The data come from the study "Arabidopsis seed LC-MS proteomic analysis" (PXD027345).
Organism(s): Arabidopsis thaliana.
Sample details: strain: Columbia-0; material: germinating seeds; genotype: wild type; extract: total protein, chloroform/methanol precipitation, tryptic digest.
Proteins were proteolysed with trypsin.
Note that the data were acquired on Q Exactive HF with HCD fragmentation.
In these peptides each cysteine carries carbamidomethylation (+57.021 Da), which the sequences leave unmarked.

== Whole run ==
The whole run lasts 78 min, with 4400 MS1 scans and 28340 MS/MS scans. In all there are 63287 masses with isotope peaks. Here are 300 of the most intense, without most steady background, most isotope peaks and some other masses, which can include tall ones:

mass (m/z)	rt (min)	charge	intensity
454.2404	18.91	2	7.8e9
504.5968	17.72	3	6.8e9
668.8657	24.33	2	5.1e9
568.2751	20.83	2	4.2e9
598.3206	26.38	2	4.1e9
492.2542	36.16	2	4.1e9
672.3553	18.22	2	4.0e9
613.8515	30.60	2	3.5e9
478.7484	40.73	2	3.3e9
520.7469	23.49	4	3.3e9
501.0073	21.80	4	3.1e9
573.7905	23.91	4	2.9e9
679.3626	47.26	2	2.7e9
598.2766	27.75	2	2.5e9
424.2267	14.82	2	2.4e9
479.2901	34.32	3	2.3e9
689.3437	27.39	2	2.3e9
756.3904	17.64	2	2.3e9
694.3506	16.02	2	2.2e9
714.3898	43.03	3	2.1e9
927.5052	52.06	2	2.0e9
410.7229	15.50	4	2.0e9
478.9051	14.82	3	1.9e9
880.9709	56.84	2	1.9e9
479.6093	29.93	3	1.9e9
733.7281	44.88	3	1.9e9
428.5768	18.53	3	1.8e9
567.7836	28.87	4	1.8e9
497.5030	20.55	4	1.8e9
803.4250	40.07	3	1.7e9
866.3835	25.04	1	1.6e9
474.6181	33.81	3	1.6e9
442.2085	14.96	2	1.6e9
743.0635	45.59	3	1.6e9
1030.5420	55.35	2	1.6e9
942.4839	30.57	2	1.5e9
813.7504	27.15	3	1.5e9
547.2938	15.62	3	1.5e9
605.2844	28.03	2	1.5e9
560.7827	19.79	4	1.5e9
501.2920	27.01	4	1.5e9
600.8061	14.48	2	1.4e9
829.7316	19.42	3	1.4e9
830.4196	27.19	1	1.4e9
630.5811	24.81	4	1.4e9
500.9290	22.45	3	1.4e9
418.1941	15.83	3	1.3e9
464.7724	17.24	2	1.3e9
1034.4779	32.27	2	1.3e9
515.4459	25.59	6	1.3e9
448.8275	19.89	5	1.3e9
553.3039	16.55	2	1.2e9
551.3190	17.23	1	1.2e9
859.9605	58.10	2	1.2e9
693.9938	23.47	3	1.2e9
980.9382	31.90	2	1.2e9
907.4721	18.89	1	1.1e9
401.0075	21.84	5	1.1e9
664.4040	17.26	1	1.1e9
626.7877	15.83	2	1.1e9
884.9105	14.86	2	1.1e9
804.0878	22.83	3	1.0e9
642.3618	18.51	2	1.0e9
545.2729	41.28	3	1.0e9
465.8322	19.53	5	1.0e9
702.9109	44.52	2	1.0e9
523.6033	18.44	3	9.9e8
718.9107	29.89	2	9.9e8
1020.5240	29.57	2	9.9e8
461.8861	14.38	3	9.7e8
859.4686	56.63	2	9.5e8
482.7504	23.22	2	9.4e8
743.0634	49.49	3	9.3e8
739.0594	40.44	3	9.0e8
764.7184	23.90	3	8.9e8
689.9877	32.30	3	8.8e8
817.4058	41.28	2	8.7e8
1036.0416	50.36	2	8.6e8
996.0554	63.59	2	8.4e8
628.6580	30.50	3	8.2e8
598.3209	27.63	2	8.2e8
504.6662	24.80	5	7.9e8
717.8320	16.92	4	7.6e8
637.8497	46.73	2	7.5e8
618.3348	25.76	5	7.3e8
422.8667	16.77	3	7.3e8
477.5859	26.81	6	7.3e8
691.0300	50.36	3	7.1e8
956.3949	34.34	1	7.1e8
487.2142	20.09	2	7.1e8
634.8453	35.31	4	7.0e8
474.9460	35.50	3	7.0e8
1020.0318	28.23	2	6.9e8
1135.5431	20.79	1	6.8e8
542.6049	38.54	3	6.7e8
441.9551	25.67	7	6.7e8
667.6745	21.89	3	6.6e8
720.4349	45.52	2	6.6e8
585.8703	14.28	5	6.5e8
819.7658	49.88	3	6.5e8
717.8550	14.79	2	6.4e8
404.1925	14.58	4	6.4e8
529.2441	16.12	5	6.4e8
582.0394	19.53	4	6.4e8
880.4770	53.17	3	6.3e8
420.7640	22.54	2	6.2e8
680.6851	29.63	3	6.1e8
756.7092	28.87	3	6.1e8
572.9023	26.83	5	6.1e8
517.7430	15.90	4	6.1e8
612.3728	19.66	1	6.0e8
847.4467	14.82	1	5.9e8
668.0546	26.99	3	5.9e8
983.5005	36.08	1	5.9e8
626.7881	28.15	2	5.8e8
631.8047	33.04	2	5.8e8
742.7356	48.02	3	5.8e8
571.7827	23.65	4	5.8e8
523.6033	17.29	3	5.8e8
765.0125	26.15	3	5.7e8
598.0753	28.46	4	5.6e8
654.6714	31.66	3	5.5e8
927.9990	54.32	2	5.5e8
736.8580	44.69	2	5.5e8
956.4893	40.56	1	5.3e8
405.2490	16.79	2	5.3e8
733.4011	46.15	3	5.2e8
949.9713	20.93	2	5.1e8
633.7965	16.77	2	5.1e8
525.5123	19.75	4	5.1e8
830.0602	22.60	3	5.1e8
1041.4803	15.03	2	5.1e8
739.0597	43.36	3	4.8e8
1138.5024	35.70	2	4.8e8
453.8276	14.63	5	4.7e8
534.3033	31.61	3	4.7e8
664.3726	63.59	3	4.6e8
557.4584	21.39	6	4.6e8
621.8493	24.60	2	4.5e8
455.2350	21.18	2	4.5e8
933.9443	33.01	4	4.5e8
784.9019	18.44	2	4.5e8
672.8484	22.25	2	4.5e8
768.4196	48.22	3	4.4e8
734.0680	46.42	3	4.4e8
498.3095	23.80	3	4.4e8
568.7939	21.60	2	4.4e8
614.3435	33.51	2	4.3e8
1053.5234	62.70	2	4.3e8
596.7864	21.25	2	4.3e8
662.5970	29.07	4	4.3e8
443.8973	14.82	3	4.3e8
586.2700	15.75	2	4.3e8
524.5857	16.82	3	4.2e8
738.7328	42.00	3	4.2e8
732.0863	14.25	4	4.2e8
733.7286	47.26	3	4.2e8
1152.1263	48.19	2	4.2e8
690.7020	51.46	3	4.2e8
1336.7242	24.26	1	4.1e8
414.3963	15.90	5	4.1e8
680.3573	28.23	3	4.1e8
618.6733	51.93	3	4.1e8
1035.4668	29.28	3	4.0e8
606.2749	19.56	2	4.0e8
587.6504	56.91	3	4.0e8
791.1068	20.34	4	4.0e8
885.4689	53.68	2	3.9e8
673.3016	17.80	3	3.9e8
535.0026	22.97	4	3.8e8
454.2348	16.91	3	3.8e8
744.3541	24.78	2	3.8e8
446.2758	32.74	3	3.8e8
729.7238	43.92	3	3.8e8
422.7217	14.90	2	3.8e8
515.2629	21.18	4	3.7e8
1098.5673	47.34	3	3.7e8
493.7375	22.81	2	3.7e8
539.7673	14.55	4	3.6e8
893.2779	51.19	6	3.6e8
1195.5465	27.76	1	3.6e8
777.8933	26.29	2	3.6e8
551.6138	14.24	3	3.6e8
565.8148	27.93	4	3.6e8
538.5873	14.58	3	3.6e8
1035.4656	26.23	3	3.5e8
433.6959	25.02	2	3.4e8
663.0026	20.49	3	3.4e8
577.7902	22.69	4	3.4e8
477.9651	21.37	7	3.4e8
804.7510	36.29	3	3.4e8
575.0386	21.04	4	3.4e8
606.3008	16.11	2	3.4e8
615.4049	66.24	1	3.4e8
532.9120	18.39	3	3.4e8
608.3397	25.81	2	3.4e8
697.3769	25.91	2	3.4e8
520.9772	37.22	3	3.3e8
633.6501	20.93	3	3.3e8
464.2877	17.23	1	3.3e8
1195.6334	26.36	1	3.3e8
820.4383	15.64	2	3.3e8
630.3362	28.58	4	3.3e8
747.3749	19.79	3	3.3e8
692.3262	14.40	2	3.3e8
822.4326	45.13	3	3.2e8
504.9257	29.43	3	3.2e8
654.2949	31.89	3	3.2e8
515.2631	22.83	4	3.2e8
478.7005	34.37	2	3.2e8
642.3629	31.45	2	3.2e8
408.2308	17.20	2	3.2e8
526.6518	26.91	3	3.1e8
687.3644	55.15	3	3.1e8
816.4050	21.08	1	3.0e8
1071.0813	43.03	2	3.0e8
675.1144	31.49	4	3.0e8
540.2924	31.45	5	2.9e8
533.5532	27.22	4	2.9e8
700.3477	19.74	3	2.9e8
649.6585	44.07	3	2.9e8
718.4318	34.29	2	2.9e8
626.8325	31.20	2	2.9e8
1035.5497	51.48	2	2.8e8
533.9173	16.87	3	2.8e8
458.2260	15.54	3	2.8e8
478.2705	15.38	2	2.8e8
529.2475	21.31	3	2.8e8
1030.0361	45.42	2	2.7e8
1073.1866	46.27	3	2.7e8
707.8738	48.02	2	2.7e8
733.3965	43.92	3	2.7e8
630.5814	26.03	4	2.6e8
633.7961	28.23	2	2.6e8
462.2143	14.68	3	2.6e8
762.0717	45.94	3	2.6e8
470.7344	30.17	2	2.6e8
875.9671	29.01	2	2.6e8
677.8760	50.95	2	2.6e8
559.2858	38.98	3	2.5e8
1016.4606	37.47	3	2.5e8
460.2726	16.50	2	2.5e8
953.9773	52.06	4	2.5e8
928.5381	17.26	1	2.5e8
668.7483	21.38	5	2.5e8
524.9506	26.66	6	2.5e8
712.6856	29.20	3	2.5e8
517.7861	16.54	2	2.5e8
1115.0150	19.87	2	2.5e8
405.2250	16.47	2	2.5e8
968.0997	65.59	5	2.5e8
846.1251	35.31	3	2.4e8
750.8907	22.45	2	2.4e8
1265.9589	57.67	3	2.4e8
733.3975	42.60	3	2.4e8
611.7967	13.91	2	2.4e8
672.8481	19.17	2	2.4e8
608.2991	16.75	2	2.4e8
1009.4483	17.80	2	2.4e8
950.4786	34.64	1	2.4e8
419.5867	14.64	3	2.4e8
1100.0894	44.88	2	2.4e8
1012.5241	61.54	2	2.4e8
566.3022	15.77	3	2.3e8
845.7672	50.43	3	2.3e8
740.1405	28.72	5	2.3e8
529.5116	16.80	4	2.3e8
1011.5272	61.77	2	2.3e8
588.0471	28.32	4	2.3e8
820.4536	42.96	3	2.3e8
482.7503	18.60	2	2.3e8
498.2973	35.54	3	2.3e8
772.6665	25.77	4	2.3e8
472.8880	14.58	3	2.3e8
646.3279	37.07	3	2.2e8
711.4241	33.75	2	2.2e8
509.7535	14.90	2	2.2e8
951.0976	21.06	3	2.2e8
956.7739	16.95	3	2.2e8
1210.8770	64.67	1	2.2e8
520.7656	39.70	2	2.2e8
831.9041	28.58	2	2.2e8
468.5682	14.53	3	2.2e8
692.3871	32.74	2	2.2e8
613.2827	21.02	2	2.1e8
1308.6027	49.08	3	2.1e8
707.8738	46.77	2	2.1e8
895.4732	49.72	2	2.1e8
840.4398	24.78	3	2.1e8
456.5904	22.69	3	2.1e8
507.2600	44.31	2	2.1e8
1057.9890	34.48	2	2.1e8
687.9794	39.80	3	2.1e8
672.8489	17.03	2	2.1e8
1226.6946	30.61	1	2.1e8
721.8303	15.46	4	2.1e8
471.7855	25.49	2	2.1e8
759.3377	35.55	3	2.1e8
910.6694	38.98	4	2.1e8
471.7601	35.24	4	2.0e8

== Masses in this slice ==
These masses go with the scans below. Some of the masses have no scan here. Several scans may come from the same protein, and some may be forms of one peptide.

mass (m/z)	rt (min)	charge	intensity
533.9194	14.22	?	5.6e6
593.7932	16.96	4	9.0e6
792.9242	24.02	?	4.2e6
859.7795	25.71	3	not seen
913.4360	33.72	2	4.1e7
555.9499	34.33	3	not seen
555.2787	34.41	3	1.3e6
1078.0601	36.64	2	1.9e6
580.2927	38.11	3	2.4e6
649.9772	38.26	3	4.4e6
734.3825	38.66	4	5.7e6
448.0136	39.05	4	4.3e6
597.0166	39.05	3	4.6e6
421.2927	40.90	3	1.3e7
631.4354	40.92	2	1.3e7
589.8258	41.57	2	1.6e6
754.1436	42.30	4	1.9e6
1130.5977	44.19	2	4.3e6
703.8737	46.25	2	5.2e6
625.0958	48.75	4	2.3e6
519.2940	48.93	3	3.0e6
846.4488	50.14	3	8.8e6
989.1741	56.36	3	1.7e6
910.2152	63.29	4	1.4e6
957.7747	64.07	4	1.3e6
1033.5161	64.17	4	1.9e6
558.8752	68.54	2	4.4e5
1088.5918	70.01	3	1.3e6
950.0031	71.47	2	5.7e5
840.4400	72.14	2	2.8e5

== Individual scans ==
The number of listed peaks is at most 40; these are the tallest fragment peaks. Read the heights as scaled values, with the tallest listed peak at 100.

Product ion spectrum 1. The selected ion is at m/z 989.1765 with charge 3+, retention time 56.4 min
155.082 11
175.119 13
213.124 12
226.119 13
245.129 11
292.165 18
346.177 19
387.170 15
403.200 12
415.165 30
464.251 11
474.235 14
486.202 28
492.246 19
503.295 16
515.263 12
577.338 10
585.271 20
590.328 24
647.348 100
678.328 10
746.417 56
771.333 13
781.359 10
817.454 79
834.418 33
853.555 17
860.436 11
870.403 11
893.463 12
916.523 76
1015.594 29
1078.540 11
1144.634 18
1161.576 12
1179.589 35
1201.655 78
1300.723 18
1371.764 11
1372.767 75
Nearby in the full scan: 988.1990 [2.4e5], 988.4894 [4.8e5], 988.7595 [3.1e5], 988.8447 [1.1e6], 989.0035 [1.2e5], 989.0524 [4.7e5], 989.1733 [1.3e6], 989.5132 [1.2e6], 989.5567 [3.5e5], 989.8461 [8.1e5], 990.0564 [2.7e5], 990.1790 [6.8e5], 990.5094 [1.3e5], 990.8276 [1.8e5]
Proposed peptide: GVYKPASMPFTPGMEAVGEVVAVGSGLTGR at M+1 [confident, 99%]
Source protein: Probable quinone oxidoreductase (At5g61510, A0A5S9YGR8)
Ion assignments:
155.082 11 int(PG)
175.119 13 y1
213.124 12 unassigned
226.119 13 unassigned
245.129 11 int(PF)
292.165 18 a3
346.177 19 int(PFT)
387.170 15 int(PASM)
403.200 12 int(FTPG)
415.165 30 int(PGME)
464.251 11 unassigned
474.235 14 unassigned
486.202 28 int(PGMEA)
492.246 19 unassigned
503.295 16 y5
515.263 12 unassigned
577.338 10 unassigned
585.271 20 int(PGMEAV)
590.328 24 y6
647.348 100 y7
678.328 10 unassigned
746.417 56 y8
771.333 13 unassigned
781.359 10 unassigned
817.454 79 y9
834.418 33 b8
853.555 17 unassigned
860.436 11 unassigned
870.403 11 unassigned
893.463 12 y19^2+
916.523 76 y10
1015.594 29 y11
1078.540 11 b10
1144.634 18 y12
1161.576 12 b11-18
1179.589 35 b11
1201.655 78 y13
1300.723 18 y14
1371.764 11 y15
1372.767 75 y15 13C

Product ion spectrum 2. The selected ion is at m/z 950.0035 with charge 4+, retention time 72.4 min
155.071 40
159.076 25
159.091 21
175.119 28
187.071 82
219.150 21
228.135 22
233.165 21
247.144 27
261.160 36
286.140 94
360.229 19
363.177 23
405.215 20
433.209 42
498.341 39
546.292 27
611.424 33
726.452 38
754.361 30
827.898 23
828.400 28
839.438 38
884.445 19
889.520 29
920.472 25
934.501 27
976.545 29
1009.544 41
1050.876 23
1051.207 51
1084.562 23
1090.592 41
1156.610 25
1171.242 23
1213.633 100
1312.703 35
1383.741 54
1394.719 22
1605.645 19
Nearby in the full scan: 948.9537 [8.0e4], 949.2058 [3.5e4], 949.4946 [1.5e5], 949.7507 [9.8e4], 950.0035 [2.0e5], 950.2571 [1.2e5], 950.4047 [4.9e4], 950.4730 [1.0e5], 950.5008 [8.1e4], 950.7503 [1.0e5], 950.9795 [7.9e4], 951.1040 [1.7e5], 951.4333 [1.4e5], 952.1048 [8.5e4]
Proposed peptide: none found

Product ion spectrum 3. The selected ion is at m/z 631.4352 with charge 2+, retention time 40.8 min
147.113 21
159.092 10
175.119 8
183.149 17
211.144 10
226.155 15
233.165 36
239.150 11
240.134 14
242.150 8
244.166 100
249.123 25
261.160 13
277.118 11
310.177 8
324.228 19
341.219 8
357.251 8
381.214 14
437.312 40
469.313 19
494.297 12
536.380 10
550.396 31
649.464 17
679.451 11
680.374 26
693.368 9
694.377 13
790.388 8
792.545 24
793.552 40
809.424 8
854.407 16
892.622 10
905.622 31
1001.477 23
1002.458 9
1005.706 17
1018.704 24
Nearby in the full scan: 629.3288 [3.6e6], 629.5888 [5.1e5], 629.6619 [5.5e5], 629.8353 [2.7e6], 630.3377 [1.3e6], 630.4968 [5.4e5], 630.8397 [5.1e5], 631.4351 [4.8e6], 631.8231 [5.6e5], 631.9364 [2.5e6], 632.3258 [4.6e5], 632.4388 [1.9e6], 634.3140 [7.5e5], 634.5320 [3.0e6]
Proposed peptide: KQLVPLLLIPK [confident, 99%]
Source protein: Chloroplast envelope quinone oxidoreductase homolog (CEQORH, Q9SV68)
Ion assignments:
147.113 21 y1
159.092 10 unassigned
175.119 8 unassigned
183.149 17 int(PL-28)
211.144 10 int(PL)
226.155 15 y2-18
233.165 36 unassigned
239.150 11 b2-18
240.134 14 b2-17
242.150 8 int(QL)
244.166 100 y2
249.123 25 unassigned
261.160 13 unassigned
277.118 11 unassigned
310.177 8 unassigned
324.228 19 int(PLL)
341.219 8 int(QLV)
357.251 8 y3
381.214 14 unassigned
437.312 40 int(PLLL)
469.313 19 b4
494.297 12 unassigned
536.380 10 unassigned
550.396 31 int(PLLLI)
649.464 17 unassigned
679.451 11 b6
680.374 26 unassigned
693.368 9 unassigned
694.377 13 unassigned
790.388 8 unassigned
792.545 24 unassigned
793.552 40 y7
809.424 8 unassigned
854.407 16 unassigned
892.622 10 y8
905.622 31 b8
1001.477 23 unassigned
1002.458 9 unassigned
1005.706 17 y9
1018.704 24 b9
Apparently also in the isolation window: FLFCAEAIYK [z=2] - b2 (261.160) | y2 (310.177) | y4 (494.297) | y6 (694.377) | y7 (854.407) | y8 (1001.477)

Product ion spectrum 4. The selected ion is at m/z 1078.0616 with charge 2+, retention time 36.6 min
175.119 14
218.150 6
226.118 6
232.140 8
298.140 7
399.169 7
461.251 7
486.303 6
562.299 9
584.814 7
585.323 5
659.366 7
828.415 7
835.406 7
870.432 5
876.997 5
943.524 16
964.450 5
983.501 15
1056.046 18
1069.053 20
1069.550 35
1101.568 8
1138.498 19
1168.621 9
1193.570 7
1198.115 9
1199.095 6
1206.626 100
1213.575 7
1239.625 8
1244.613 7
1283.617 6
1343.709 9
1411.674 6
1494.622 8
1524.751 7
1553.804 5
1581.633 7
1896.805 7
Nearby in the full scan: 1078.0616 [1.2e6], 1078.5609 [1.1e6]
Proposed peptide: REITN[Deamidated]FEYLMILNTLAGR [tentative, 45%]; alternatively another sequence or form [tentative, 55%]
Source protein: BEACH domain-containing protein B (BCHB, F4I9T0), if the peptide is right
Ion assignments:
175.119 14 y1
218.150 6 unassigned
226.118 6 unassigned
232.140 8 y2
298.140 7 unassigned
399.169 7 unassigned
461.251 7 unassigned
486.303 6 unassigned
562.299 9 unassigned
584.814 7 unassigned
585.323 5 unassigned
659.366 7 unassigned
828.415 7 y14^2+
835.406 7 unassigned
870.432 5 b14^2+
876.997 5 unassigned
943.524 16 unassigned
964.450 5 unassigned
983.501 15 unassigned
1056.046 18 unassigned
1069.053 20 precursor-18^2+
1069.550 35 precursor-17^2+
1101.568 8 unassigned
1138.498 19 unassigned
1168.621 9 unassigned
1193.570 7 unassigned
1198.115 9 unassigned
1199.095 6 unassigned
1206.626 100 unassigned
1213.575 7 unassigned
1239.625 8 unassigned
1244.613 7 unassigned
1283.617 6 unassigned
1343.709 9 unassigned
1411.674 6 b11
1494.622 8 unassigned
1524.751 7 b12
1553.804 5 unassigned
1581.633 7 unassigned
1896.805 7 unassigned

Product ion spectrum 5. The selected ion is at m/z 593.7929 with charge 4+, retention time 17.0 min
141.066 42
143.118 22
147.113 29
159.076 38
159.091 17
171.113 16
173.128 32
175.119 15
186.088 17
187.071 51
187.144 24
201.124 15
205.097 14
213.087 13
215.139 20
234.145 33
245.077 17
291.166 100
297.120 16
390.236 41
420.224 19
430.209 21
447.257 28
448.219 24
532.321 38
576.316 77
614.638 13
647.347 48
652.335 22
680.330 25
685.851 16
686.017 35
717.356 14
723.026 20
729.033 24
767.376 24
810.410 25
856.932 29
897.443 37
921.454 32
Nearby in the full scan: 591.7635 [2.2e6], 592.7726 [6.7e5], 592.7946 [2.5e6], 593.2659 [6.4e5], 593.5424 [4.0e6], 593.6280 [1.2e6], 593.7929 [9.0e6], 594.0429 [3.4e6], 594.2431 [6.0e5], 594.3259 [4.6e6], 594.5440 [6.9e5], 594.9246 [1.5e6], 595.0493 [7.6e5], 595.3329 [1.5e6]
Proposed peptide: no peptide assigned

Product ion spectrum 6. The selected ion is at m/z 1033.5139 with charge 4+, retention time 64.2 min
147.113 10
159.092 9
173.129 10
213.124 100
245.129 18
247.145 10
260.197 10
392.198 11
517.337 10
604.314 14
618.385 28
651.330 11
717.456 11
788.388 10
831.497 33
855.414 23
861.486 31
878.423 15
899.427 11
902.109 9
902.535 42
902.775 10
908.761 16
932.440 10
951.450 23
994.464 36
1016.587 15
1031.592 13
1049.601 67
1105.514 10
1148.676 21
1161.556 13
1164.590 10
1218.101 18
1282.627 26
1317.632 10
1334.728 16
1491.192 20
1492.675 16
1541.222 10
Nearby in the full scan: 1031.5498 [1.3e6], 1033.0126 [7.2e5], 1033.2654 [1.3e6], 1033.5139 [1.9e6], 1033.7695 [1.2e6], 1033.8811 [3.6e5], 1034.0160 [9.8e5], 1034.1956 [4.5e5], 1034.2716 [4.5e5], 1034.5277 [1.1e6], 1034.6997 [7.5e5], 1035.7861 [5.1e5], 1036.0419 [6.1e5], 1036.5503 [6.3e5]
Proposed peptide: SLFLTRPSMMHYNETRDELLECAGEVFANVTSGILK at M+2 [confident, 99%]
Source protein: Probable quinone oxidoreductase (At5g61510, A0A5S9YGR8)
Ion assignments:
147.113 10 y1
159.092 9 unassigned
173.129 10 a2
213.124 100 unassigned
245.129 18 unassigned
247.145 10 int(VF)
260.197 10 y2
392.198 11 unassigned
517.337 10 y5
604.314 14 unassigned
618.385 28 y6
651.330 11 b11^2+
717.456 11 y7
788.388 10 unassigned
831.497 33 y8
855.414 23 b21^3+
861.486 31 unassigned
878.423 15 unassigned
899.427 11 unassigned
902.109 9 unassigned
902.535 42 y9
902.775 10 unassigned
908.761 16 b22^3+
932.440 10 b23^3+
951.450 23 b24^3+
994.464 36 b25^3+
1016.587 15 unassigned
1031.592 13 y10-18
1049.601 67 y10
1105.514 10 y29^3+
1148.676 21 y11
1161.556 13 b19^2+
1164.590 10 b10
1218.101 18 b20^2+
1282.627 26 b21^2+
1317.632 10 unassigned
1334.728 16 y13
1491.192 20 b25^2+
1492.675 16 unassigned
1541.222 10 unassigned

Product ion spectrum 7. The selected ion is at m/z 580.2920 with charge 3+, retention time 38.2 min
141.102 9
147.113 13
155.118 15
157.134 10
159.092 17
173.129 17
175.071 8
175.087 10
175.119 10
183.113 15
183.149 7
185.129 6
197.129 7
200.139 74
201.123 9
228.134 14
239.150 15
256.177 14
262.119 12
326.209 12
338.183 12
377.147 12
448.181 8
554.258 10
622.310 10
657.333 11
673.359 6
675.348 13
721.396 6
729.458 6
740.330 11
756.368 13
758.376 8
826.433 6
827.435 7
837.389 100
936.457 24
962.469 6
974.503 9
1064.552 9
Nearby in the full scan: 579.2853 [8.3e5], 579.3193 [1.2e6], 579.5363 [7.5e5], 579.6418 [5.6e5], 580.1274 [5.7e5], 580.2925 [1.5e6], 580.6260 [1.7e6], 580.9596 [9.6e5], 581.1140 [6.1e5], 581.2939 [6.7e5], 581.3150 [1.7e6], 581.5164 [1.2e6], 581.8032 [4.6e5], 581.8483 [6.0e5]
Proposed peptide: NIFNDAKVPWSEYR [confident, 99%]
Source protein: Aspartate aminotransferase, chloroplastic (ASP5, P46248)
Ion assignments:
141.102 9 unassigned
147.113 13 unassigned
155.118 15 unassigned
157.134 10 unassigned
159.092 17 Imm-W
173.129 17 unassigned
175.071 8 unassigned
175.087 10 unassigned
175.119 10 y1
183.113 15 unassigned
183.149 7 unassigned
185.129 6 unassigned
197.129 7 int(VP)
200.139 74 a2
201.123 9 unassigned
228.134 14 b2
239.150 15 unassigned
256.177 14 unassigned
262.119 12 int(FN)
326.209 12 unassigned
338.183 12 y2
377.147 12 int(FND)
448.181 8 int(FNDA)
554.258 10 y4
622.310 10 unassigned
657.333 11 unassigned
673.359 6 unassigned
675.348 13 unassigned
721.396 6 unassigned
729.458 6 unassigned
740.330 11 y5
756.368 13 y12^2+
758.376 8 unassigned
826.433 6 unassigned
827.435 7 unassigned
837.389 100 y6
936.457 24 y7
962.469 6 unassigned
974.503 9 unassigned
1064.552 9 y8

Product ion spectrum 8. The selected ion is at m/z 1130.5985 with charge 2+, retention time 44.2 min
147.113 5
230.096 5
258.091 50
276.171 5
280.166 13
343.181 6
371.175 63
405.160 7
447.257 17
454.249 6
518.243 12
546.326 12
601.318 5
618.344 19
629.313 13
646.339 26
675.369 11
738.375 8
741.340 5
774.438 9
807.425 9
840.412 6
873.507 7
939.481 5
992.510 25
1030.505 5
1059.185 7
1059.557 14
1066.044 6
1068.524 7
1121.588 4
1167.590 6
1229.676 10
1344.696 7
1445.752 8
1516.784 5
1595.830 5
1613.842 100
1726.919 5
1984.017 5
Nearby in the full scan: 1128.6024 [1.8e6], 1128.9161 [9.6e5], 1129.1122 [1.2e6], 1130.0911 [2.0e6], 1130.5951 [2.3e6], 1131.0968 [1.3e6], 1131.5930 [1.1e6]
Proposed peptide: KFPCIPATDVAGEVVEVGSGVK at M+1 [confident, 99%]
Source protein: Chloroplast envelope quinone oxidoreductase homolog (CEQORH, Q9SV68)
Ion assignments:
147.113 5 y1
230.096 5 int(PC-28)
258.091 50 int(PC)
276.171 5 b2
280.166 13 unassigned
343.181 6 unassigned
371.175 63 int(PCI)
405.160 7 int(FPC)
447.257 17 y5
454.249 6 unassigned
518.243 12 int(FPCI)
546.326 12 y6
601.318 5 unassigned
618.344 19 a5
629.313 13 b12^2+
646.339 26 b5
675.369 11 y7
738.375 8 unassigned
741.340 5 unassigned
774.438 9 y8
807.425 9 y17^2+
840.412 6 unassigned
873.507 7 y9
939.481 5 unassigned
992.510 25 y20^2+
1030.505 5 b9
1059.185 7 unassigned
1059.557 14 unassigned
1066.044 6 y21^2+
1068.524 7 unassigned
1121.588 4 precursor-17^2+
1167.590 6 unassigned
1229.676 10 y13
1344.696 7 y14
1445.752 8 y15
1516.784 5 y16
1595.830 5 y17-18
1613.842 100 y17
1726.919 5 y18
1984.017 5 y20

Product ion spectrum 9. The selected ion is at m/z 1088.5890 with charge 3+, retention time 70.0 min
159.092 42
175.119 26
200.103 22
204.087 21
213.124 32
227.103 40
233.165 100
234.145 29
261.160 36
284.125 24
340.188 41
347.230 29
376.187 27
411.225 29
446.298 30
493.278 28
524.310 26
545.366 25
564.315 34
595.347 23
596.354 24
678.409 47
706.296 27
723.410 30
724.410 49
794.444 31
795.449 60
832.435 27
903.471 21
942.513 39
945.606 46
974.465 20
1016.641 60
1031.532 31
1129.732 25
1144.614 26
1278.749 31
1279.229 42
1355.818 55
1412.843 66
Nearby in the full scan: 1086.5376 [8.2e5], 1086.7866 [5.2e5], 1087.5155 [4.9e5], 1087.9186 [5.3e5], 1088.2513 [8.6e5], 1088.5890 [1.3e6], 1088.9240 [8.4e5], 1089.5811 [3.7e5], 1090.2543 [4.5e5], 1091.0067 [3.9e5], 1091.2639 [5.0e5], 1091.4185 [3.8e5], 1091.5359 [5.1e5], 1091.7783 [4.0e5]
Proposed peptide: FIDNTDPAGIDHQIAQLGPELASTLVVVISK at M+2 [leaning, 65%]; alternatively FIDNTDPAGIDHQIAQ[Deamidated]LGPELASTLVVVISK at M+1 [doubtful, 10%]; alternatively FIDNTDPAGIDHQ[Deamidated]IAQLGPELASTLVVVISK at M+1 [doubtful, 10%]
A deamidated peptide is hard to tell from a heavier isotope of the unmodified one.
Source protein: Glucose-6-phosphate isomerase 1, chloroplastic (PGI1, Q8H103)
Ion assignments (first sequence):
159.092 42 unassigned
175.119 26 unassigned
200.103 22 int(AQ)
204.087 21 unassigned
213.124 32 unassigned
227.103 40 int(PE)
233.165 100 a2
234.145 29 y2
261.160 36 b2
284.125 24 int(DPA)
340.188 41 int(PEL)
347.230 29 y3
376.187 27 b3
411.225 29 int(PELA)
446.298 30 y4
493.278 28 unassigned
524.310 26 unassigned
545.366 25 y5
564.315 34 unassigned
595.347 23 unassigned
596.354 24 unassigned
678.409 47 y13^2+
706.296 27 b6
723.410 30 unassigned
724.410 49 unassigned
794.444 31 unassigned
795.449 60 unassigned
832.435 27 unassigned
903.471 21 unassigned
942.513 39 unassigned
945.606 46 y9
974.465 20 unassigned
1016.641 60 y10
1031.532 31 unassigned
1129.732 25 y11
1144.614 26 unassigned
1278.749 31 unassigned
1279.229 42 unassigned
1355.818 55 y13
1412.843 66 y14

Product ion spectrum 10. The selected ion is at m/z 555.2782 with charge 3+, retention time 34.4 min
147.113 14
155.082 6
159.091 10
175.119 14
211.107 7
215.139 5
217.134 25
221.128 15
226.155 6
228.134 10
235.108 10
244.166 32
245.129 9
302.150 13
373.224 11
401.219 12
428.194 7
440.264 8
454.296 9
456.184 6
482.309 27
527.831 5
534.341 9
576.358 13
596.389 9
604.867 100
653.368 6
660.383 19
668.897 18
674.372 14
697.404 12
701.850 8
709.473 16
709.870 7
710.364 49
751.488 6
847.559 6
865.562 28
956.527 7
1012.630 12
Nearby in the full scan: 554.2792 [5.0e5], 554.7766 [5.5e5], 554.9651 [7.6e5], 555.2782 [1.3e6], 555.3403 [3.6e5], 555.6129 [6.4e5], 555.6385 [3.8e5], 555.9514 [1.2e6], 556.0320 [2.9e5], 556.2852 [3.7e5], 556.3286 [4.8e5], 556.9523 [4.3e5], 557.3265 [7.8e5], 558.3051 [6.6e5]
Proposed peptide: MSEKEAYQYFVLR [fairly confident, 90%]
Source protein: Beta-hexosaminidase 3 (HEXO3, Q8L7S6)
Ion assignments:
147.113 14 unassigned
155.082 6 unassigned
159.091 10 unassigned
175.119 14 y1
211.107 7 unassigned
215.139 5 unassigned
217.134 25 unassigned
221.128 15 unassigned
226.155 6 unassigned
228.134 10 unassigned
235.108 10 unassigned
244.166 32 unassigned
245.129 9 unassigned
302.150 13 unassigned
373.224 11 unassigned
401.219 12 unassigned
428.194 7 unassigned
440.264 8 unassigned
454.296 9 unassigned
456.184 6 unassigned
482.309 27 unassigned
527.831 5 unassigned
534.341 9 y4
576.358 13 unassigned
596.389 9 unassigned
604.867 100 unassigned
653.368 6 unassigned
660.383 19 unassigned
668.897 18 unassigned
674.372 14 unassigned
697.404 12 y5
701.850 8 unassigned
709.473 16 unassigned
709.870 7 unassigned
710.364 49 unassigned
751.488 6 unassigned
847.559 6 unassigned
865.562 28 unassigned
956.527 7 unassigned
1012.630 12 unassigned

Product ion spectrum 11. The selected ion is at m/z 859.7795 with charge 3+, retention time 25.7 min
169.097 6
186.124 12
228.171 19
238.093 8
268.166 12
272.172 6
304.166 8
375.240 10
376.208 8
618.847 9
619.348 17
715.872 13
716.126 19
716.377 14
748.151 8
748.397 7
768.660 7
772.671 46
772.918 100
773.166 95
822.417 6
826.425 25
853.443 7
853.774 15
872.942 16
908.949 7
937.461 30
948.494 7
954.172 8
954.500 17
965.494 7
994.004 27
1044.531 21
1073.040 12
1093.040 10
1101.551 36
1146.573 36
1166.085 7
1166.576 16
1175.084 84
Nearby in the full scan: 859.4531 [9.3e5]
Proposed peptide: no peptide assigned

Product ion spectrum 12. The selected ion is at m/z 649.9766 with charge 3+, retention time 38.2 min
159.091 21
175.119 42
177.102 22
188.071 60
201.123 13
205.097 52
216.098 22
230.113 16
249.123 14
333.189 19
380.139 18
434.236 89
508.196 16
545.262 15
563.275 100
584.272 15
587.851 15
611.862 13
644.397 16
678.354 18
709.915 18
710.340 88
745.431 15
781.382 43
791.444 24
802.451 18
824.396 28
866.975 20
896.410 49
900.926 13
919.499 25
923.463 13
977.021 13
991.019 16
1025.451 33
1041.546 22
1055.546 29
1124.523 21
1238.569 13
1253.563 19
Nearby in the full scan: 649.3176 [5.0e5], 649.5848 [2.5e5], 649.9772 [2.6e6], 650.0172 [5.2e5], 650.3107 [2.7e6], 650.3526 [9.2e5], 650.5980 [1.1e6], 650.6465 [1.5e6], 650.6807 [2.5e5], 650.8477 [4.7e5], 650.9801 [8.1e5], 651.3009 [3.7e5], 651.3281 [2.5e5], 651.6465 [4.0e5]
Proposed peptide: FGFSQKEVEDAFETSAR [confident, 99%]
Source protein: Sorbitol dehydrogenase (SDH, Q9FJ95)
Ion assignments:
159.091 21 unassigned
175.119 42 y1
177.102 22 a2
188.071 60 unassigned
201.123 13 unassigned
205.097 52 b2
216.098 22 int(SQ)
230.113 16 unassigned
249.123 14 unassigned
333.189 19 y3
380.139 18 unassigned
434.236 89 y4
508.196 16 unassigned
545.262 15 unassigned
563.275 100 y5
584.272 15 b10^2+
587.851 15 unassigned
611.862 13 unassigned
644.397 16 unassigned
678.354 18 unassigned
709.915 18 unassigned
710.340 88 y6
745.431 15 unassigned
781.382 43 y7
791.444 24 unassigned
802.451 18 unassigned
824.396 28 b7
866.975 20 unassigned
896.410 49 y8
900.926 13 y16^2+
919.499 25 unassigned
923.463 13 b8
977.021 13 unassigned
991.019 16 unassigned
1025.451 33 y9
1041.546 22 unassigned
1055.546 29 unassigned
1124.523 21 y10
1238.569 13 b11
1253.563 19 y11

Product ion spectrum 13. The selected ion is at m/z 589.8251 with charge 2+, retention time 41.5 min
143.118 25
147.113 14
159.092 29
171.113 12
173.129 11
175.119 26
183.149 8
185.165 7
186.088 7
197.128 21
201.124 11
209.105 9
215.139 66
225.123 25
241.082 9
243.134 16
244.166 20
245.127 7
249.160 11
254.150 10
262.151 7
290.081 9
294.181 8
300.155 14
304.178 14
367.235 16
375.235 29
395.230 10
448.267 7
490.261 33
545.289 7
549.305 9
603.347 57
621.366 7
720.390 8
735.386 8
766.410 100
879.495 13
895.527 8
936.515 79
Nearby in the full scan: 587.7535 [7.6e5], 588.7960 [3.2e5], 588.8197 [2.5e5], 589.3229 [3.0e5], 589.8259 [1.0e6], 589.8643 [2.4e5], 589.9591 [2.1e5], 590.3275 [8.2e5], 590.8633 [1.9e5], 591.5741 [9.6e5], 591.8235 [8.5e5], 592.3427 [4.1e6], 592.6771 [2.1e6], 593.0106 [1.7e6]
Proposed peptide: ELGLYLDISR [confident, 99%]
Source protein: Glucose-6-phosphate isomerase 1, chloroplastic (PGI1, Q8H103)
Ion assignments:
143.118 25 int(LG-28)
147.113 14 unassigned
159.092 29 unassigned
171.113 12 int(LG)
173.129 11 int(IS-28)
175.119 26 y1
183.149 8 unassigned
185.165 7 unassigned
186.088 7 unassigned
197.128 21 unassigned
201.124 11 int(IS)
209.105 9 unassigned
215.139 66 a2
225.123 25 b2-18
241.082 9 unassigned
243.134 16 b2
244.166 20 unassigned
245.127 7 y2-17
249.160 11 unassigned
254.150 10 unassigned
262.151 7 y2
290.081 9 unassigned
294.181 8 unassigned
300.155 14 b3
304.178 14 unassigned
367.235 16 unassigned
375.235 29 y3
395.230 10 b4-18
448.267 7 unassigned
490.261 33 y4
545.289 7 unassigned
549.305 9 unassigned
603.347 57 y5
621.366 7 unassigned
720.390 8 unassigned
735.386 8 unassigned
766.410 100 y6
879.495 13 y7
895.527 8 unassigned
936.515 79 y8

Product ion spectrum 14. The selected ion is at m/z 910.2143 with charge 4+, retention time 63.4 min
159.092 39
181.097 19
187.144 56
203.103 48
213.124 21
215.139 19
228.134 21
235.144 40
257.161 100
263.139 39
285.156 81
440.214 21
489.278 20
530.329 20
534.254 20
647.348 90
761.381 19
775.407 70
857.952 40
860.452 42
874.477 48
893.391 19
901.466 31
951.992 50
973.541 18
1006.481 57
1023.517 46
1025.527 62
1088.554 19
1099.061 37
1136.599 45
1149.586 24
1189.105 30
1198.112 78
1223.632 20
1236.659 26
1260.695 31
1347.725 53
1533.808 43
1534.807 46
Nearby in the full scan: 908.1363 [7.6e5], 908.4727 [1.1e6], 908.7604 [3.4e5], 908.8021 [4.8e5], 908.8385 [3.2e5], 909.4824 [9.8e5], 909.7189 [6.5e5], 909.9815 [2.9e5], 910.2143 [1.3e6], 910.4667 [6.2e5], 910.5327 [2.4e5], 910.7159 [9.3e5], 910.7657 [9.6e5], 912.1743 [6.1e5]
Proposed peptide: unidentified

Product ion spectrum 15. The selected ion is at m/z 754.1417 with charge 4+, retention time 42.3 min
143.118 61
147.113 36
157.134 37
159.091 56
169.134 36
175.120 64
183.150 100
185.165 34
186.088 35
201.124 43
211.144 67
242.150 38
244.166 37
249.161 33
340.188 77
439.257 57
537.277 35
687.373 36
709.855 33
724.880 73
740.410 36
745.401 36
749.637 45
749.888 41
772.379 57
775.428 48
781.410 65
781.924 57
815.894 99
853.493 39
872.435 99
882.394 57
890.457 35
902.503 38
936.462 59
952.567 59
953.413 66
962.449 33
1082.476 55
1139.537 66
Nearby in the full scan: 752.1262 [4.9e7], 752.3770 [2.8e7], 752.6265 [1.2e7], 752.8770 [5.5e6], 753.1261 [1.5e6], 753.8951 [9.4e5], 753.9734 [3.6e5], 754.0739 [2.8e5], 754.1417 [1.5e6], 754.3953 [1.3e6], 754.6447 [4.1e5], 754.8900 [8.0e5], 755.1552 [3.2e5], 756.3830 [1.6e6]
Proposed peptide: RVNQELLVHTEELLQKEATEDSQFR at M+1 [fairly confident, 85%]; alternatively another sequence or form [doubtful, 15%]
Source protein: Vacuolar-sorting protein BRO1 (BRO1, F4HXZ1)
Ion assignments:
143.118 61 unassigned
147.113 36 unassigned
157.134 37 unassigned
159.091 56 unassigned
169.134 36 unassigned
175.120 64 y1
183.150 100 unassigned
185.165 34 unassigned
186.088 35 unassigned
201.124 43 unassigned
211.144 67 unassigned
242.150 38 unassigned
244.166 37 unassigned
249.161 33 unassigned
340.188 77 unassigned
439.257 57 unassigned
537.277 35 y4
687.373 36 b17^3+
709.855 33 unassigned
724.880 73 b12^2+
740.410 36 b6
745.401 36 unassigned
749.637 45 precursor-17^4+
749.888 41 precursor-17^4+ 13C
772.379 57 unassigned
775.428 48 unassigned
781.410 65 b13^2+
781.924 57 unassigned
815.894 99 unassigned
853.493 39 b7
872.435 99 unassigned
882.394 57 y7
890.457 35 unassigned
902.503 38 unassigned
936.462 59 unassigned
952.567 59 b8
953.413 66 unassigned
962.449 33 unassigned
1082.476 55 y9
1139.537 66 unassigned

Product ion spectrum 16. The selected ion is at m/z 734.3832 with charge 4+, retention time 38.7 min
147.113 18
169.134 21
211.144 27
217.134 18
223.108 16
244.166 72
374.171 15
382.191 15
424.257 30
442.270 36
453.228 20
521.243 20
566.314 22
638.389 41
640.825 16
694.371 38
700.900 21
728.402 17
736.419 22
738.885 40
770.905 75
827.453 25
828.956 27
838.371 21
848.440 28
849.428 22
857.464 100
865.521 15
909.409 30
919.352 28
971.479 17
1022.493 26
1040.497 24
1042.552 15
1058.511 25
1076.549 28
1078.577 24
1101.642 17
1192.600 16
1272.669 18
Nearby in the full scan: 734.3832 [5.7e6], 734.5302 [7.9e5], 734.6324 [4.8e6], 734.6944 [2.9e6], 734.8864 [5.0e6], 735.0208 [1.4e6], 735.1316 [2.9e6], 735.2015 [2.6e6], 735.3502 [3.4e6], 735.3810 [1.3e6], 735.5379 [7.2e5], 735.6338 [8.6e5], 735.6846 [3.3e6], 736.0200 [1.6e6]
Proposed peptide: LMHALQYNSYGGGAAGLEHVQVPVPTPK [confident, 99%]
Source protein: Chloroplast envelope quinone oxidoreductase homolog (CEQORH, Q9SV68)
Ion assignments:
147.113 18 y1
169.134 21 unassigned
211.144 27 unassigned
217.134 18 a2
223.108 16 unassigned
244.166 72 y2
374.171 15 unassigned
382.191 15 b3
424.257 30 y4-18
442.270 36 y4
453.228 20 b4
521.243 20 b9-17^2+
566.314 22 b5
638.389 41 y6
640.825 16 unassigned
694.371 38 b6
700.900 21 y13^2+
728.402 17 unassigned
736.419 22 y14^2+
738.885 40 unassigned
770.905 75 unassigned
827.453 25 unassigned
828.956 27 y17^2+
838.371 21 unassigned
848.440 28 unassigned
849.428 22 unassigned
857.464 100 y18^2+
865.521 15 y8
909.409 30 unassigned
919.352 28 unassigned
971.479 17 b8
1022.493 26 unassigned
1040.497 24 b9-18
1042.552 15 unassigned
1058.511 25 b9
1076.549 28 unassigned
1078.577 24 unassigned
1101.642 17 y10
1192.600 16 unassigned
1272.669 18 unassigned

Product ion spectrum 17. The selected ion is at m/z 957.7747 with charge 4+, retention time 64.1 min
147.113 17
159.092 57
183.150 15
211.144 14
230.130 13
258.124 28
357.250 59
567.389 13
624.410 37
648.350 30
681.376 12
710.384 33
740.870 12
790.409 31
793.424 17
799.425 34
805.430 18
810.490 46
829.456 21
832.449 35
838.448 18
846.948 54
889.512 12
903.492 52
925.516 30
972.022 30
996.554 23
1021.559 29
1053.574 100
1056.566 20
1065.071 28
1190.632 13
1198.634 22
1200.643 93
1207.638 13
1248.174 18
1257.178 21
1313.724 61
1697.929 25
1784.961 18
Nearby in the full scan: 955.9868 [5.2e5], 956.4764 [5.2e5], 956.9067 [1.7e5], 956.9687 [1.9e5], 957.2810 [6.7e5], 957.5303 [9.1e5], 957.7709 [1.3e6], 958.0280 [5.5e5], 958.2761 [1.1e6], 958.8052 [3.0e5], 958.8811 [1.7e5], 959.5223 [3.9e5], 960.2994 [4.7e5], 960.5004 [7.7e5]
Proposed peptide: WAVDHYIRPGDAVVLLHVSPTSVLFGADWGPLPLK at M+2 [confident, 99%]
Source protein: Universal stress protein PHOS32 (PHOS32, Q8VYN9)
Ion assignments:
147.113 17 y1
159.092 57 Imm-W
183.150 15 int(PL-28)
211.144 14 int(PL)
230.130 13 a2
258.124 28 b2
357.250 59 y3
567.389 13 y5
624.410 37 y6
648.350 30 b17^3+
681.376 12 b18^3+
710.384 33 b19^3+
740.870 12 b13^2+
790.409 31 b14^2+
793.424 17 unassigned
799.425 34 unassigned
805.430 18 b22^3+
810.490 46 y7
829.456 21 unassigned
832.449 35 unassigned
838.448 18 b23^3+
846.948 54 b15^2+
889.512 12 unassigned
903.492 52 b16^2+
925.516 30 y8
972.022 30 b17^2+
996.554 23 y9
1021.559 29 b18^2+
1053.574 100 y10
1056.566 20 b19-17^2+
1065.071 28 b19^2+
1190.632 13 unassigned
1198.634 22 b22-18^2+
1200.643 93 y11
1207.638 13 b22^2+
1248.174 18 b23-18^2+
1257.178 21 b23^2+
1313.724 61 y12
1697.929 25 y16
1784.961 18 y17

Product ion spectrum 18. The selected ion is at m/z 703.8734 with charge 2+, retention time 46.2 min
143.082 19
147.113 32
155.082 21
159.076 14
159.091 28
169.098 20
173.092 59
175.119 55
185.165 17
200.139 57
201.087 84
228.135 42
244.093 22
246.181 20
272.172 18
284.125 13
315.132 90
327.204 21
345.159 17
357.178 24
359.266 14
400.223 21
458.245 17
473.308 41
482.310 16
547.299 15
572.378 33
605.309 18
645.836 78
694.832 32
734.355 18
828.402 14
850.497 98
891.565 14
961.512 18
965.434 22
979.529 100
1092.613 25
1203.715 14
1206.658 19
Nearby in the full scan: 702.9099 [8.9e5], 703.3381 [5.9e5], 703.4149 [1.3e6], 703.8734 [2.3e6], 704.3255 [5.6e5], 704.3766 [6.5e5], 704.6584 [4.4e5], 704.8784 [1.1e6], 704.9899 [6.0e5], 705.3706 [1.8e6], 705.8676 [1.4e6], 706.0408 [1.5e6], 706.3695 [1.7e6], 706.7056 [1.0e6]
Proposed peptide: AENLEFMVNLVK [confident, 99%]
Source protein: Chloroplast envelope quinone oxidoreductase homolog (CEQORH, Q9SV68)
Ion assignments:
143.082 19 unassigned
147.113 32 y1
155.082 21 unassigned
159.076 14 unassigned
159.091 28 unassigned
169.098 20 unassigned
173.092 59 a2
175.119 55 unassigned
185.165 17 unassigned
200.139 57 int(NL-28)
201.087 84 b2
228.135 42 int(NL)
244.093 22 int(EN)
246.181 20 y2
272.172 18 unassigned
284.125 13 unassigned
315.132 90 b3
327.204 21 int(VNL)
345.159 17 int(MVN)
357.178 24 int(ENL)
359.266 14 y3
400.223 21 unassigned
458.245 17 int(MVNL)
473.308 41 y4
482.310 16 unassigned
547.299 15 unassigned
572.378 33 y5
605.309 18 unassigned
645.836 78 unassigned
694.832 32 unassigned
734.355 18 unassigned
828.402 14 unassigned
850.497 98 unassigned
891.565 14 unassigned
961.512 18 y8-18
965.434 22 unassigned
979.529 100 y8
1092.613 25 y9
1203.715 14 unassigned
1206.658 19 y10

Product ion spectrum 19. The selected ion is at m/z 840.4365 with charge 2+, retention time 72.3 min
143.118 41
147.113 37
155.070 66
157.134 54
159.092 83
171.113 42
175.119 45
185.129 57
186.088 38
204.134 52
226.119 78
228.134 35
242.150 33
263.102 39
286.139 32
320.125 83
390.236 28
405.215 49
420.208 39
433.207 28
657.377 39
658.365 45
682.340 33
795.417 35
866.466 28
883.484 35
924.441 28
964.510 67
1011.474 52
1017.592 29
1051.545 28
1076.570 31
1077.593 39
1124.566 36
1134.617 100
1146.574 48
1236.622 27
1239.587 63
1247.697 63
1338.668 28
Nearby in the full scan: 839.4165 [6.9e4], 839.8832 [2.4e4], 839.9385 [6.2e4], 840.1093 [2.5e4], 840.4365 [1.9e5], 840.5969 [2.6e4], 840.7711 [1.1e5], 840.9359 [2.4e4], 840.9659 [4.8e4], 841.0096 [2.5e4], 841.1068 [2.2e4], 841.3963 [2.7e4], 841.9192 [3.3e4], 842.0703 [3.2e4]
Proposed peptide: IGVAVDLSEESSFAVR at M+1 [fairly confident, 90%]
Source protein: Universal stress protein PHOS32 (PHOS32, Q8VYN9)
Ion assignments:
143.118 41 a2
147.113 37 unassigned
155.070 66 unassigned
157.134 54 unassigned
159.092 83 unassigned
171.113 42 b2
175.119 45 y1
185.129 57 unassigned
186.088 38 unassigned
204.134 52 unassigned
226.119 78 unassigned
228.134 35 int(GVA)
242.150 33 unassigned
263.102 39 unassigned
286.139 32 int(AVD)
320.125 83 unassigned
390.236 28 unassigned
405.215 49 int(SFAV)
420.208 39 unassigned
433.207 28 unassigned
657.377 39 unassigned
658.365 45 unassigned
682.340 33 unassigned
795.417 35 unassigned
866.466 28 b9-18
883.484 35 unassigned
924.441 28 y8
964.510 67 unassigned
1011.474 52 y9
1017.592 29 unassigned
1051.545 28 unassigned
1076.570 31 unassigned
1077.593 39 unassigned
1124.566 36 y10
1134.617 100 unassigned
1146.574 48 unassigned
1236.622 27 unassigned
1239.587 63 y11
1247.697 63 unassigned
1338.668 28 unassigned

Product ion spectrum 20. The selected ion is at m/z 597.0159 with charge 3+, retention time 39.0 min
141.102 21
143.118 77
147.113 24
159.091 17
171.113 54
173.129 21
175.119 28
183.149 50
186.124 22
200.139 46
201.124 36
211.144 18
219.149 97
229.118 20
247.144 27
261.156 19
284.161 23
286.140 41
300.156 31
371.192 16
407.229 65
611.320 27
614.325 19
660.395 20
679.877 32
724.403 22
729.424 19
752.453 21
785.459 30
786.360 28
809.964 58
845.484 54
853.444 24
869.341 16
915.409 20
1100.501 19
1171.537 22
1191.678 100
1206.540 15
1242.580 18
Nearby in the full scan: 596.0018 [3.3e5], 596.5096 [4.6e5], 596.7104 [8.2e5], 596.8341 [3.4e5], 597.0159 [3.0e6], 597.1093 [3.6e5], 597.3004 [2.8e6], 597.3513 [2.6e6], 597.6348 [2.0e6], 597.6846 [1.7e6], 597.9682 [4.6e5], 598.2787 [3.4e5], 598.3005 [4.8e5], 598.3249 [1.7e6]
Proposed peptide: VADLAKPLKELGFPYK [confident, 99%]
Source protein: Universal stress protein PHOS32 (PHOS32, Q8VYN9)
Ion assignments:
141.102 21 unassigned
143.118 77 a2
147.113 24 y1
159.091 17 unassigned
171.113 54 b2
173.129 21 unassigned
175.119 28 unassigned
183.149 50 int(PL-28)
186.124 22 unassigned
200.139 46 int(AK)
201.124 36 int(DL-28)
211.144 18 int(PL)
219.149 97 unassigned
229.118 20 int(DL)
247.144 27 unassigned
261.156 19 unassigned
284.161 23 unassigned
286.140 41 b3
300.156 31 int(ADL)
371.192 16 int(ADLA)
407.229 65 y3
611.320 27 y5
614.325 19 unassigned
660.395 20 y11^2+
679.877 32 unassigned
724.403 22 y6
729.424 19 unassigned
752.453 21 y13^2+
785.459 30 unassigned
786.360 28 unassigned
809.964 58 y14^2+
845.484 54 y15^2+
853.444 24 y7
869.341 16 unassigned
915.409 20 unassigned
1100.501 19 unassigned
1171.537 22 unassigned
1191.678 100 y10
1206.540 15 unassigned
1242.580 18 unassigned

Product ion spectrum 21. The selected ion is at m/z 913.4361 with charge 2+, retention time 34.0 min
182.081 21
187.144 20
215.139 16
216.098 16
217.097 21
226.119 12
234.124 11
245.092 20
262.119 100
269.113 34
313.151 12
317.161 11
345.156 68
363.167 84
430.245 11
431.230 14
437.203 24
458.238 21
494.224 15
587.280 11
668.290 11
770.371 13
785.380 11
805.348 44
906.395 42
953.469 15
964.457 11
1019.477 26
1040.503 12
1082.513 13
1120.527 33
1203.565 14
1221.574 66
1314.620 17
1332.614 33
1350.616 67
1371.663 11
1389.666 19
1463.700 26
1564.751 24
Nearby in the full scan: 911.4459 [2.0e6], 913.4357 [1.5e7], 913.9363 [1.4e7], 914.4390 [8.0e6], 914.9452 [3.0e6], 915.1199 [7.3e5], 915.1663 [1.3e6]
Proposed peptide: unassigned

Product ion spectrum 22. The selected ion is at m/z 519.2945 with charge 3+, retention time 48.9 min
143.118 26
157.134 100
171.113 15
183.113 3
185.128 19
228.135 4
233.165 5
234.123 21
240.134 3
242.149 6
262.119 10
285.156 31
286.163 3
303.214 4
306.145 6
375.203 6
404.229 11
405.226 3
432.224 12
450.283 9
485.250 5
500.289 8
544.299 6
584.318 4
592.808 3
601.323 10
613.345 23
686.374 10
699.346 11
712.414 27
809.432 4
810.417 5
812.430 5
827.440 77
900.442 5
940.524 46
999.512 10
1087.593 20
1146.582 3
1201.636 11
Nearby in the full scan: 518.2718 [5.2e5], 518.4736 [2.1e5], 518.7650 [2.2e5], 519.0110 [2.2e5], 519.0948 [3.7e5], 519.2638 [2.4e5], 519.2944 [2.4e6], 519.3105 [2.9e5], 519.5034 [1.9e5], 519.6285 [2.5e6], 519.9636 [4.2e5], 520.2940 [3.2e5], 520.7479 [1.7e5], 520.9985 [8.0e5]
Proposed peptide: AIGLNFIDVYFRK [confident, 99%]
Source protein: Probable quinone oxidoreductase (At5g61510, A0A5S9YGR8)
Ion assignments:
143.118 26 int(IG-28)
157.134 100 a2
171.113 15 int(IG)
183.113 3 unassigned
185.128 19 b2
228.135 4 int(LN)
233.165 5 unassigned
234.123 21 int(NF-28)
240.134 3 unassigned
242.149 6 b3
262.119 10 int(NF)
285.156 31 int(GLN)
286.163 3 unassigned
303.214 4 y2
306.145 6 unassigned
375.203 6 int(LNF)
404.229 11 unassigned
405.226 3 unassigned
432.224 12 int(GLNF)
450.283 9 y3
485.250 5 unassigned
500.289 8 unassigned
544.299 6 y8^2+
584.318 4 unassigned
592.808 3 y9-17^2+
601.323 10 y9^2+
613.345 23 y4
686.374 10 y11^2+
699.346 11 unassigned
712.414 27 y5
809.432 4 y6-18
810.417 5 y6-17
812.430 5 unassigned
827.440 77 y6
900.442 5 unassigned
940.524 46 y7
999.512 10 unassigned
1087.593 20 y8
1146.582 3 unassigned
1201.636 11 y9

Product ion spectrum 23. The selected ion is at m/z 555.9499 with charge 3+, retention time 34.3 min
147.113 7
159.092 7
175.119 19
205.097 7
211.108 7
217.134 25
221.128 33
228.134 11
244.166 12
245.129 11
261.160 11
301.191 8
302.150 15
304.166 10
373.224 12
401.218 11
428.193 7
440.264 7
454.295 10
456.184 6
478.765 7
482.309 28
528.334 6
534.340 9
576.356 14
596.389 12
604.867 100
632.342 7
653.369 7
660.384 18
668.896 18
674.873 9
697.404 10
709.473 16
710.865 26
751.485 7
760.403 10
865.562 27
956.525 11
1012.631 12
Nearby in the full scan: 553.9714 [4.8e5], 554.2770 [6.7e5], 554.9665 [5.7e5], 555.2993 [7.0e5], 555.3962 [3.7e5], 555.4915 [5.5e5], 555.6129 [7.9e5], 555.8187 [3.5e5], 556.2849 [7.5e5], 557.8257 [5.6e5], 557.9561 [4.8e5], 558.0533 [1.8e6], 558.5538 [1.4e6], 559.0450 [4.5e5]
Proposed peptide: MSEKEAYQYFVLR at M+2 [leaning, 75%]; alternatively another sequence or form [doubtful, 25%]
Source protein: Beta-hexosaminidase 3 (HEXO3, Q8L7S6), if the peptide is right
Ion assignments:
147.113 7 unassigned
159.092 7 unassigned
175.119 19 y1
205.097 7 unassigned
211.108 7 unassigned
217.134 25 unassigned
221.128 33 unassigned
228.134 11 unassigned
244.166 12 unassigned
245.129 11 unassigned
261.160 11 unassigned
301.191 8 unassigned
302.150 15 unassigned
304.166 10 unassigned
373.224 12 unassigned
401.218 11 unassigned
428.193 7 unassigned
440.264 7 unassigned
454.295 10 unassigned
456.184 6 unassigned
478.765 7 unassigned
482.309 28 unassigned
528.334 6 unassigned
534.340 9 y4
576.356 14 unassigned
596.389 12 unassigned
604.867 100 unassigned
632.342 7 unassigned
653.369 7 unassigned
660.384 18 unassigned
668.896 18 unassigned
674.873 9 unassigned
697.404 10 y5
709.473 16 unassigned
710.865 26 unassigned
751.485 7 unassigned
760.403 10 unassigned
865.562 27 unassigned
956.525 11 unassigned
1012.631 12 unassigned

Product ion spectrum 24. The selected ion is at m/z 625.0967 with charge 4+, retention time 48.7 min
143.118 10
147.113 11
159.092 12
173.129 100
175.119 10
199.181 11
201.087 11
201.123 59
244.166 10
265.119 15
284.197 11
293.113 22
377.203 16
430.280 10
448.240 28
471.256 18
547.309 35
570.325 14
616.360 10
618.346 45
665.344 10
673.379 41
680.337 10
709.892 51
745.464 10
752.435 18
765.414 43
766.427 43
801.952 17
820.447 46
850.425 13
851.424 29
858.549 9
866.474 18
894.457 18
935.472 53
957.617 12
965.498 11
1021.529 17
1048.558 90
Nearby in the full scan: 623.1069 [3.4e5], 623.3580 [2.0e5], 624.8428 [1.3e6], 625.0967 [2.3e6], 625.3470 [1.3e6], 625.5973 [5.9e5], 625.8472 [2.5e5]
Proposed peptide: AGDKVVAVLSHLGGGGLAEFAVATEK at M+1 [fairly confident, 90%]
Source protein: Chloroplast envelope quinone oxidoreductase homolog (CEQORH, Q9SV68)
Ion assignments:
143.118 10 unassigned
147.113 11 y1
159.092 12 unassigned
173.129 100 unassigned
175.119 10 unassigned
199.181 11 unassigned
201.087 11 unassigned
201.123 59 unassigned
244.166 10 unassigned
265.119 15 unassigned
284.197 11 int(AVL)
293.113 22 unassigned
377.203 16 y3
430.280 10 unassigned
448.240 28 y4
471.256 18 b5
547.309 35 y5
570.325 14 b6
616.360 10 unassigned
618.346 45 y6
665.344 10 unassigned
673.379 41 unassigned
680.337 10 unassigned
709.892 51 b16^2+
745.464 10 unassigned
752.435 18 unassigned
765.414 43 y7
766.427 43 b17^2+
801.952 17 b18^2+
820.447 46 unassigned
850.425 13 unassigned
851.424 29 unassigned
858.549 9 unassigned
866.474 18 b19^2+
894.457 18 y8
935.472 53 unassigned
957.617 12 unassigned
965.498 11 y9
1021.529 17 unassigned
1048.558 90 unassigned

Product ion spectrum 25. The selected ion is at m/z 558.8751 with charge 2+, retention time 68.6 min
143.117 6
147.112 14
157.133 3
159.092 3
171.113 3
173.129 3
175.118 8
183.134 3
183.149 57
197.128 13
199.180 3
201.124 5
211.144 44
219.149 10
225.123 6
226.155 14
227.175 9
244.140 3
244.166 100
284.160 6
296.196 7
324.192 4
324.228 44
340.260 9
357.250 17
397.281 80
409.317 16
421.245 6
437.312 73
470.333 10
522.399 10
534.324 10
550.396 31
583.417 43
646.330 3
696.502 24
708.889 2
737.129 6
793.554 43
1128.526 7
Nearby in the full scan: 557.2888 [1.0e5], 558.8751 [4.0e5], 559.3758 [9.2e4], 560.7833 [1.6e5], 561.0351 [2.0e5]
Compared with scan 3, this peptide measures about 145.12 Da lighter. The peaks in common include scan 3's y1, y2, y3 and y7. Moved by the same mass: scan 3's b4 to 324.192 (b3 here), b6 to 534.324 (b5 here).
Proposed peptide: [Gln->pyro-Glu]-QLVPLLLIPK [confident, 99%]
Source protein: Chloroplast envelope quinone oxidoreductase homolog (CEQORH, Q9SV68)
Ion assignments:
143.117 6 unassigned
147.112 14 y1
157.133 3 unassigned
159.092 3 unassigned
171.113 3 unassigned
173.129 3 unassigned
175.118 8 unassigned
183.134 3 unassigned
183.149 57 int(PL-28)
197.128 13 a2
199.180 3 int(LL-28)
201.124 5 unassigned
211.144 44 int(PL)
219.149 10 unassigned
225.123 6 b2
226.155 14 y2-18
227.175 9 int(LL)
244.140 3 unassigned
244.166 100 y2
284.160 6 unassigned
296.196 7 a3
324.192 4 b3
324.228 44 int(PLL)
340.260 9 int(LLL)
357.250 17 y3
397.281 80 y7^2+
409.317 16 unassigned
421.245 6 b4
437.312 73 int(PLLL)
470.333 10 y4
522.399 10 unassigned
534.324 10 b5
550.396 31 int(PLLLI)
583.417 43 y5
646.330 3 unassigned
696.502 24 y6
708.889 2 unassigned
737.129 6 unassigned
793.554 43 y7
1128.526 7 unassigned

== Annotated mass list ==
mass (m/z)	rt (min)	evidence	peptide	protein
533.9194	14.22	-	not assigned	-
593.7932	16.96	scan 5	not assigned	-
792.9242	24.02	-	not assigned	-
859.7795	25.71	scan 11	not assigned	-
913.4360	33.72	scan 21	not assigned	-
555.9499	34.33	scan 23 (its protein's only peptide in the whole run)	MSEKEAYQYFVLR at M+2 (uncertain)	HEXO3, if the peptide is right (rests on one peptide)
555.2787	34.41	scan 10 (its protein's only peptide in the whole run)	MSEKEAYQYFVLR	HEXO3 (rests on one peptide)
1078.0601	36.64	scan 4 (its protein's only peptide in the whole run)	REITN[Deamidated]FEYLMILNTLAGR (only a guess)	BCHB, if the peptide is right (rests on one peptide)
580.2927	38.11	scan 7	NIFNDAKVPWSEYR	ASP5
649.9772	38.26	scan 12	FGFSQKEVEDAFETSAR	SDH
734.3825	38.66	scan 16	LMHALQYNSYGGGAAGLEHVQVPVPTPK	CEQORH
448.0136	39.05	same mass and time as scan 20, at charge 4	VADLAKPLKELGFPYK	PHOS32
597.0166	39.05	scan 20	VADLAKPLKELGFPYK	PHOS32
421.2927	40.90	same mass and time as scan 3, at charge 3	KQLVPLLLIPK	CEQORH
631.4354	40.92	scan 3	KQLVPLLLIPK	CEQORH
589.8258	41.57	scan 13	ELGLYLDISR	PGI1
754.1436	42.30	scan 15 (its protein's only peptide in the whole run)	RVNQELLVHTEELLQKEATEDSQFR at M+1	BRO1 (rests on one peptide)
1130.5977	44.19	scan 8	KFPCIPATDVAGEVVEVGSGVK at M+1	CEQORH
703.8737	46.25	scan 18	AENLEFMVNLVK	CEQORH
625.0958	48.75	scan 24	AGDKVVAVLSHLGGGGLAEFAVATEK at M+1	CEQORH
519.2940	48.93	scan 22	AIGLNFIDVYFRK	Probable quinone oxidoreductase (A0A5S9YGR8)
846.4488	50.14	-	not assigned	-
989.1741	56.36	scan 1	GVYKPASMPFTPGMEAVGEVVAVGSGLTGR at M+1	Probable quinone oxidoreductase (A0A5S9YGR8)
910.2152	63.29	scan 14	not assigned	-
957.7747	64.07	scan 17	WAVDHYIRPGDAVVLLHVSPTSVLFGADWGPLPLK at M+2	PHOS32
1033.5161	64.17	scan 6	SLFLTRPSMMHYNETRDELLECAGEVFANVTSGILK at M+2	Probable quinone oxidoreductase (A0A5S9YGR8)
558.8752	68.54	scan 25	[Gln->pyro-Glu]-QLVPLLLIPK	CEQORH
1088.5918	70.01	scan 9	FIDNTDPAGIDHQIAQLGPELASTLVVVISK at M+2 (uncertain)	PGI1
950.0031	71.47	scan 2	not assigned	-
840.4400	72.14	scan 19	IGVAVDLSEESSFAVR at M+1	PHOS32

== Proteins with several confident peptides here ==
- Scans 1, 6 and 22: 3 peptides of Probable quinone oxidoreductase (At5g61510, A0A5S9YGR8). These scans cover residues 119-161 and 339-374 of its 406 residues.
- Scans 3, 8, 16, 18, 24 and 25: 6 peptides of Chloroplast envelope quinone oxidoreductase homolog (CEQORH, Q9SV68). These scans cover residues 5-32, 64-85, 89-114 and 270-292 of its 329 residues.
- Scans 9 and 13: 2 peptides of Glucose-6-phosphate isomerase 1, chloroplastic (PGI1, Q8H103). These scans cover residues 87-96 and 217-247 of its 613 residues.
- Scans 17, 19 and 20: 3 peptides of Universal stress protein PHOS32 (PHOS32, Q8VYN9). These scans cover residues 50-100 and 125-140 of its 242 residues.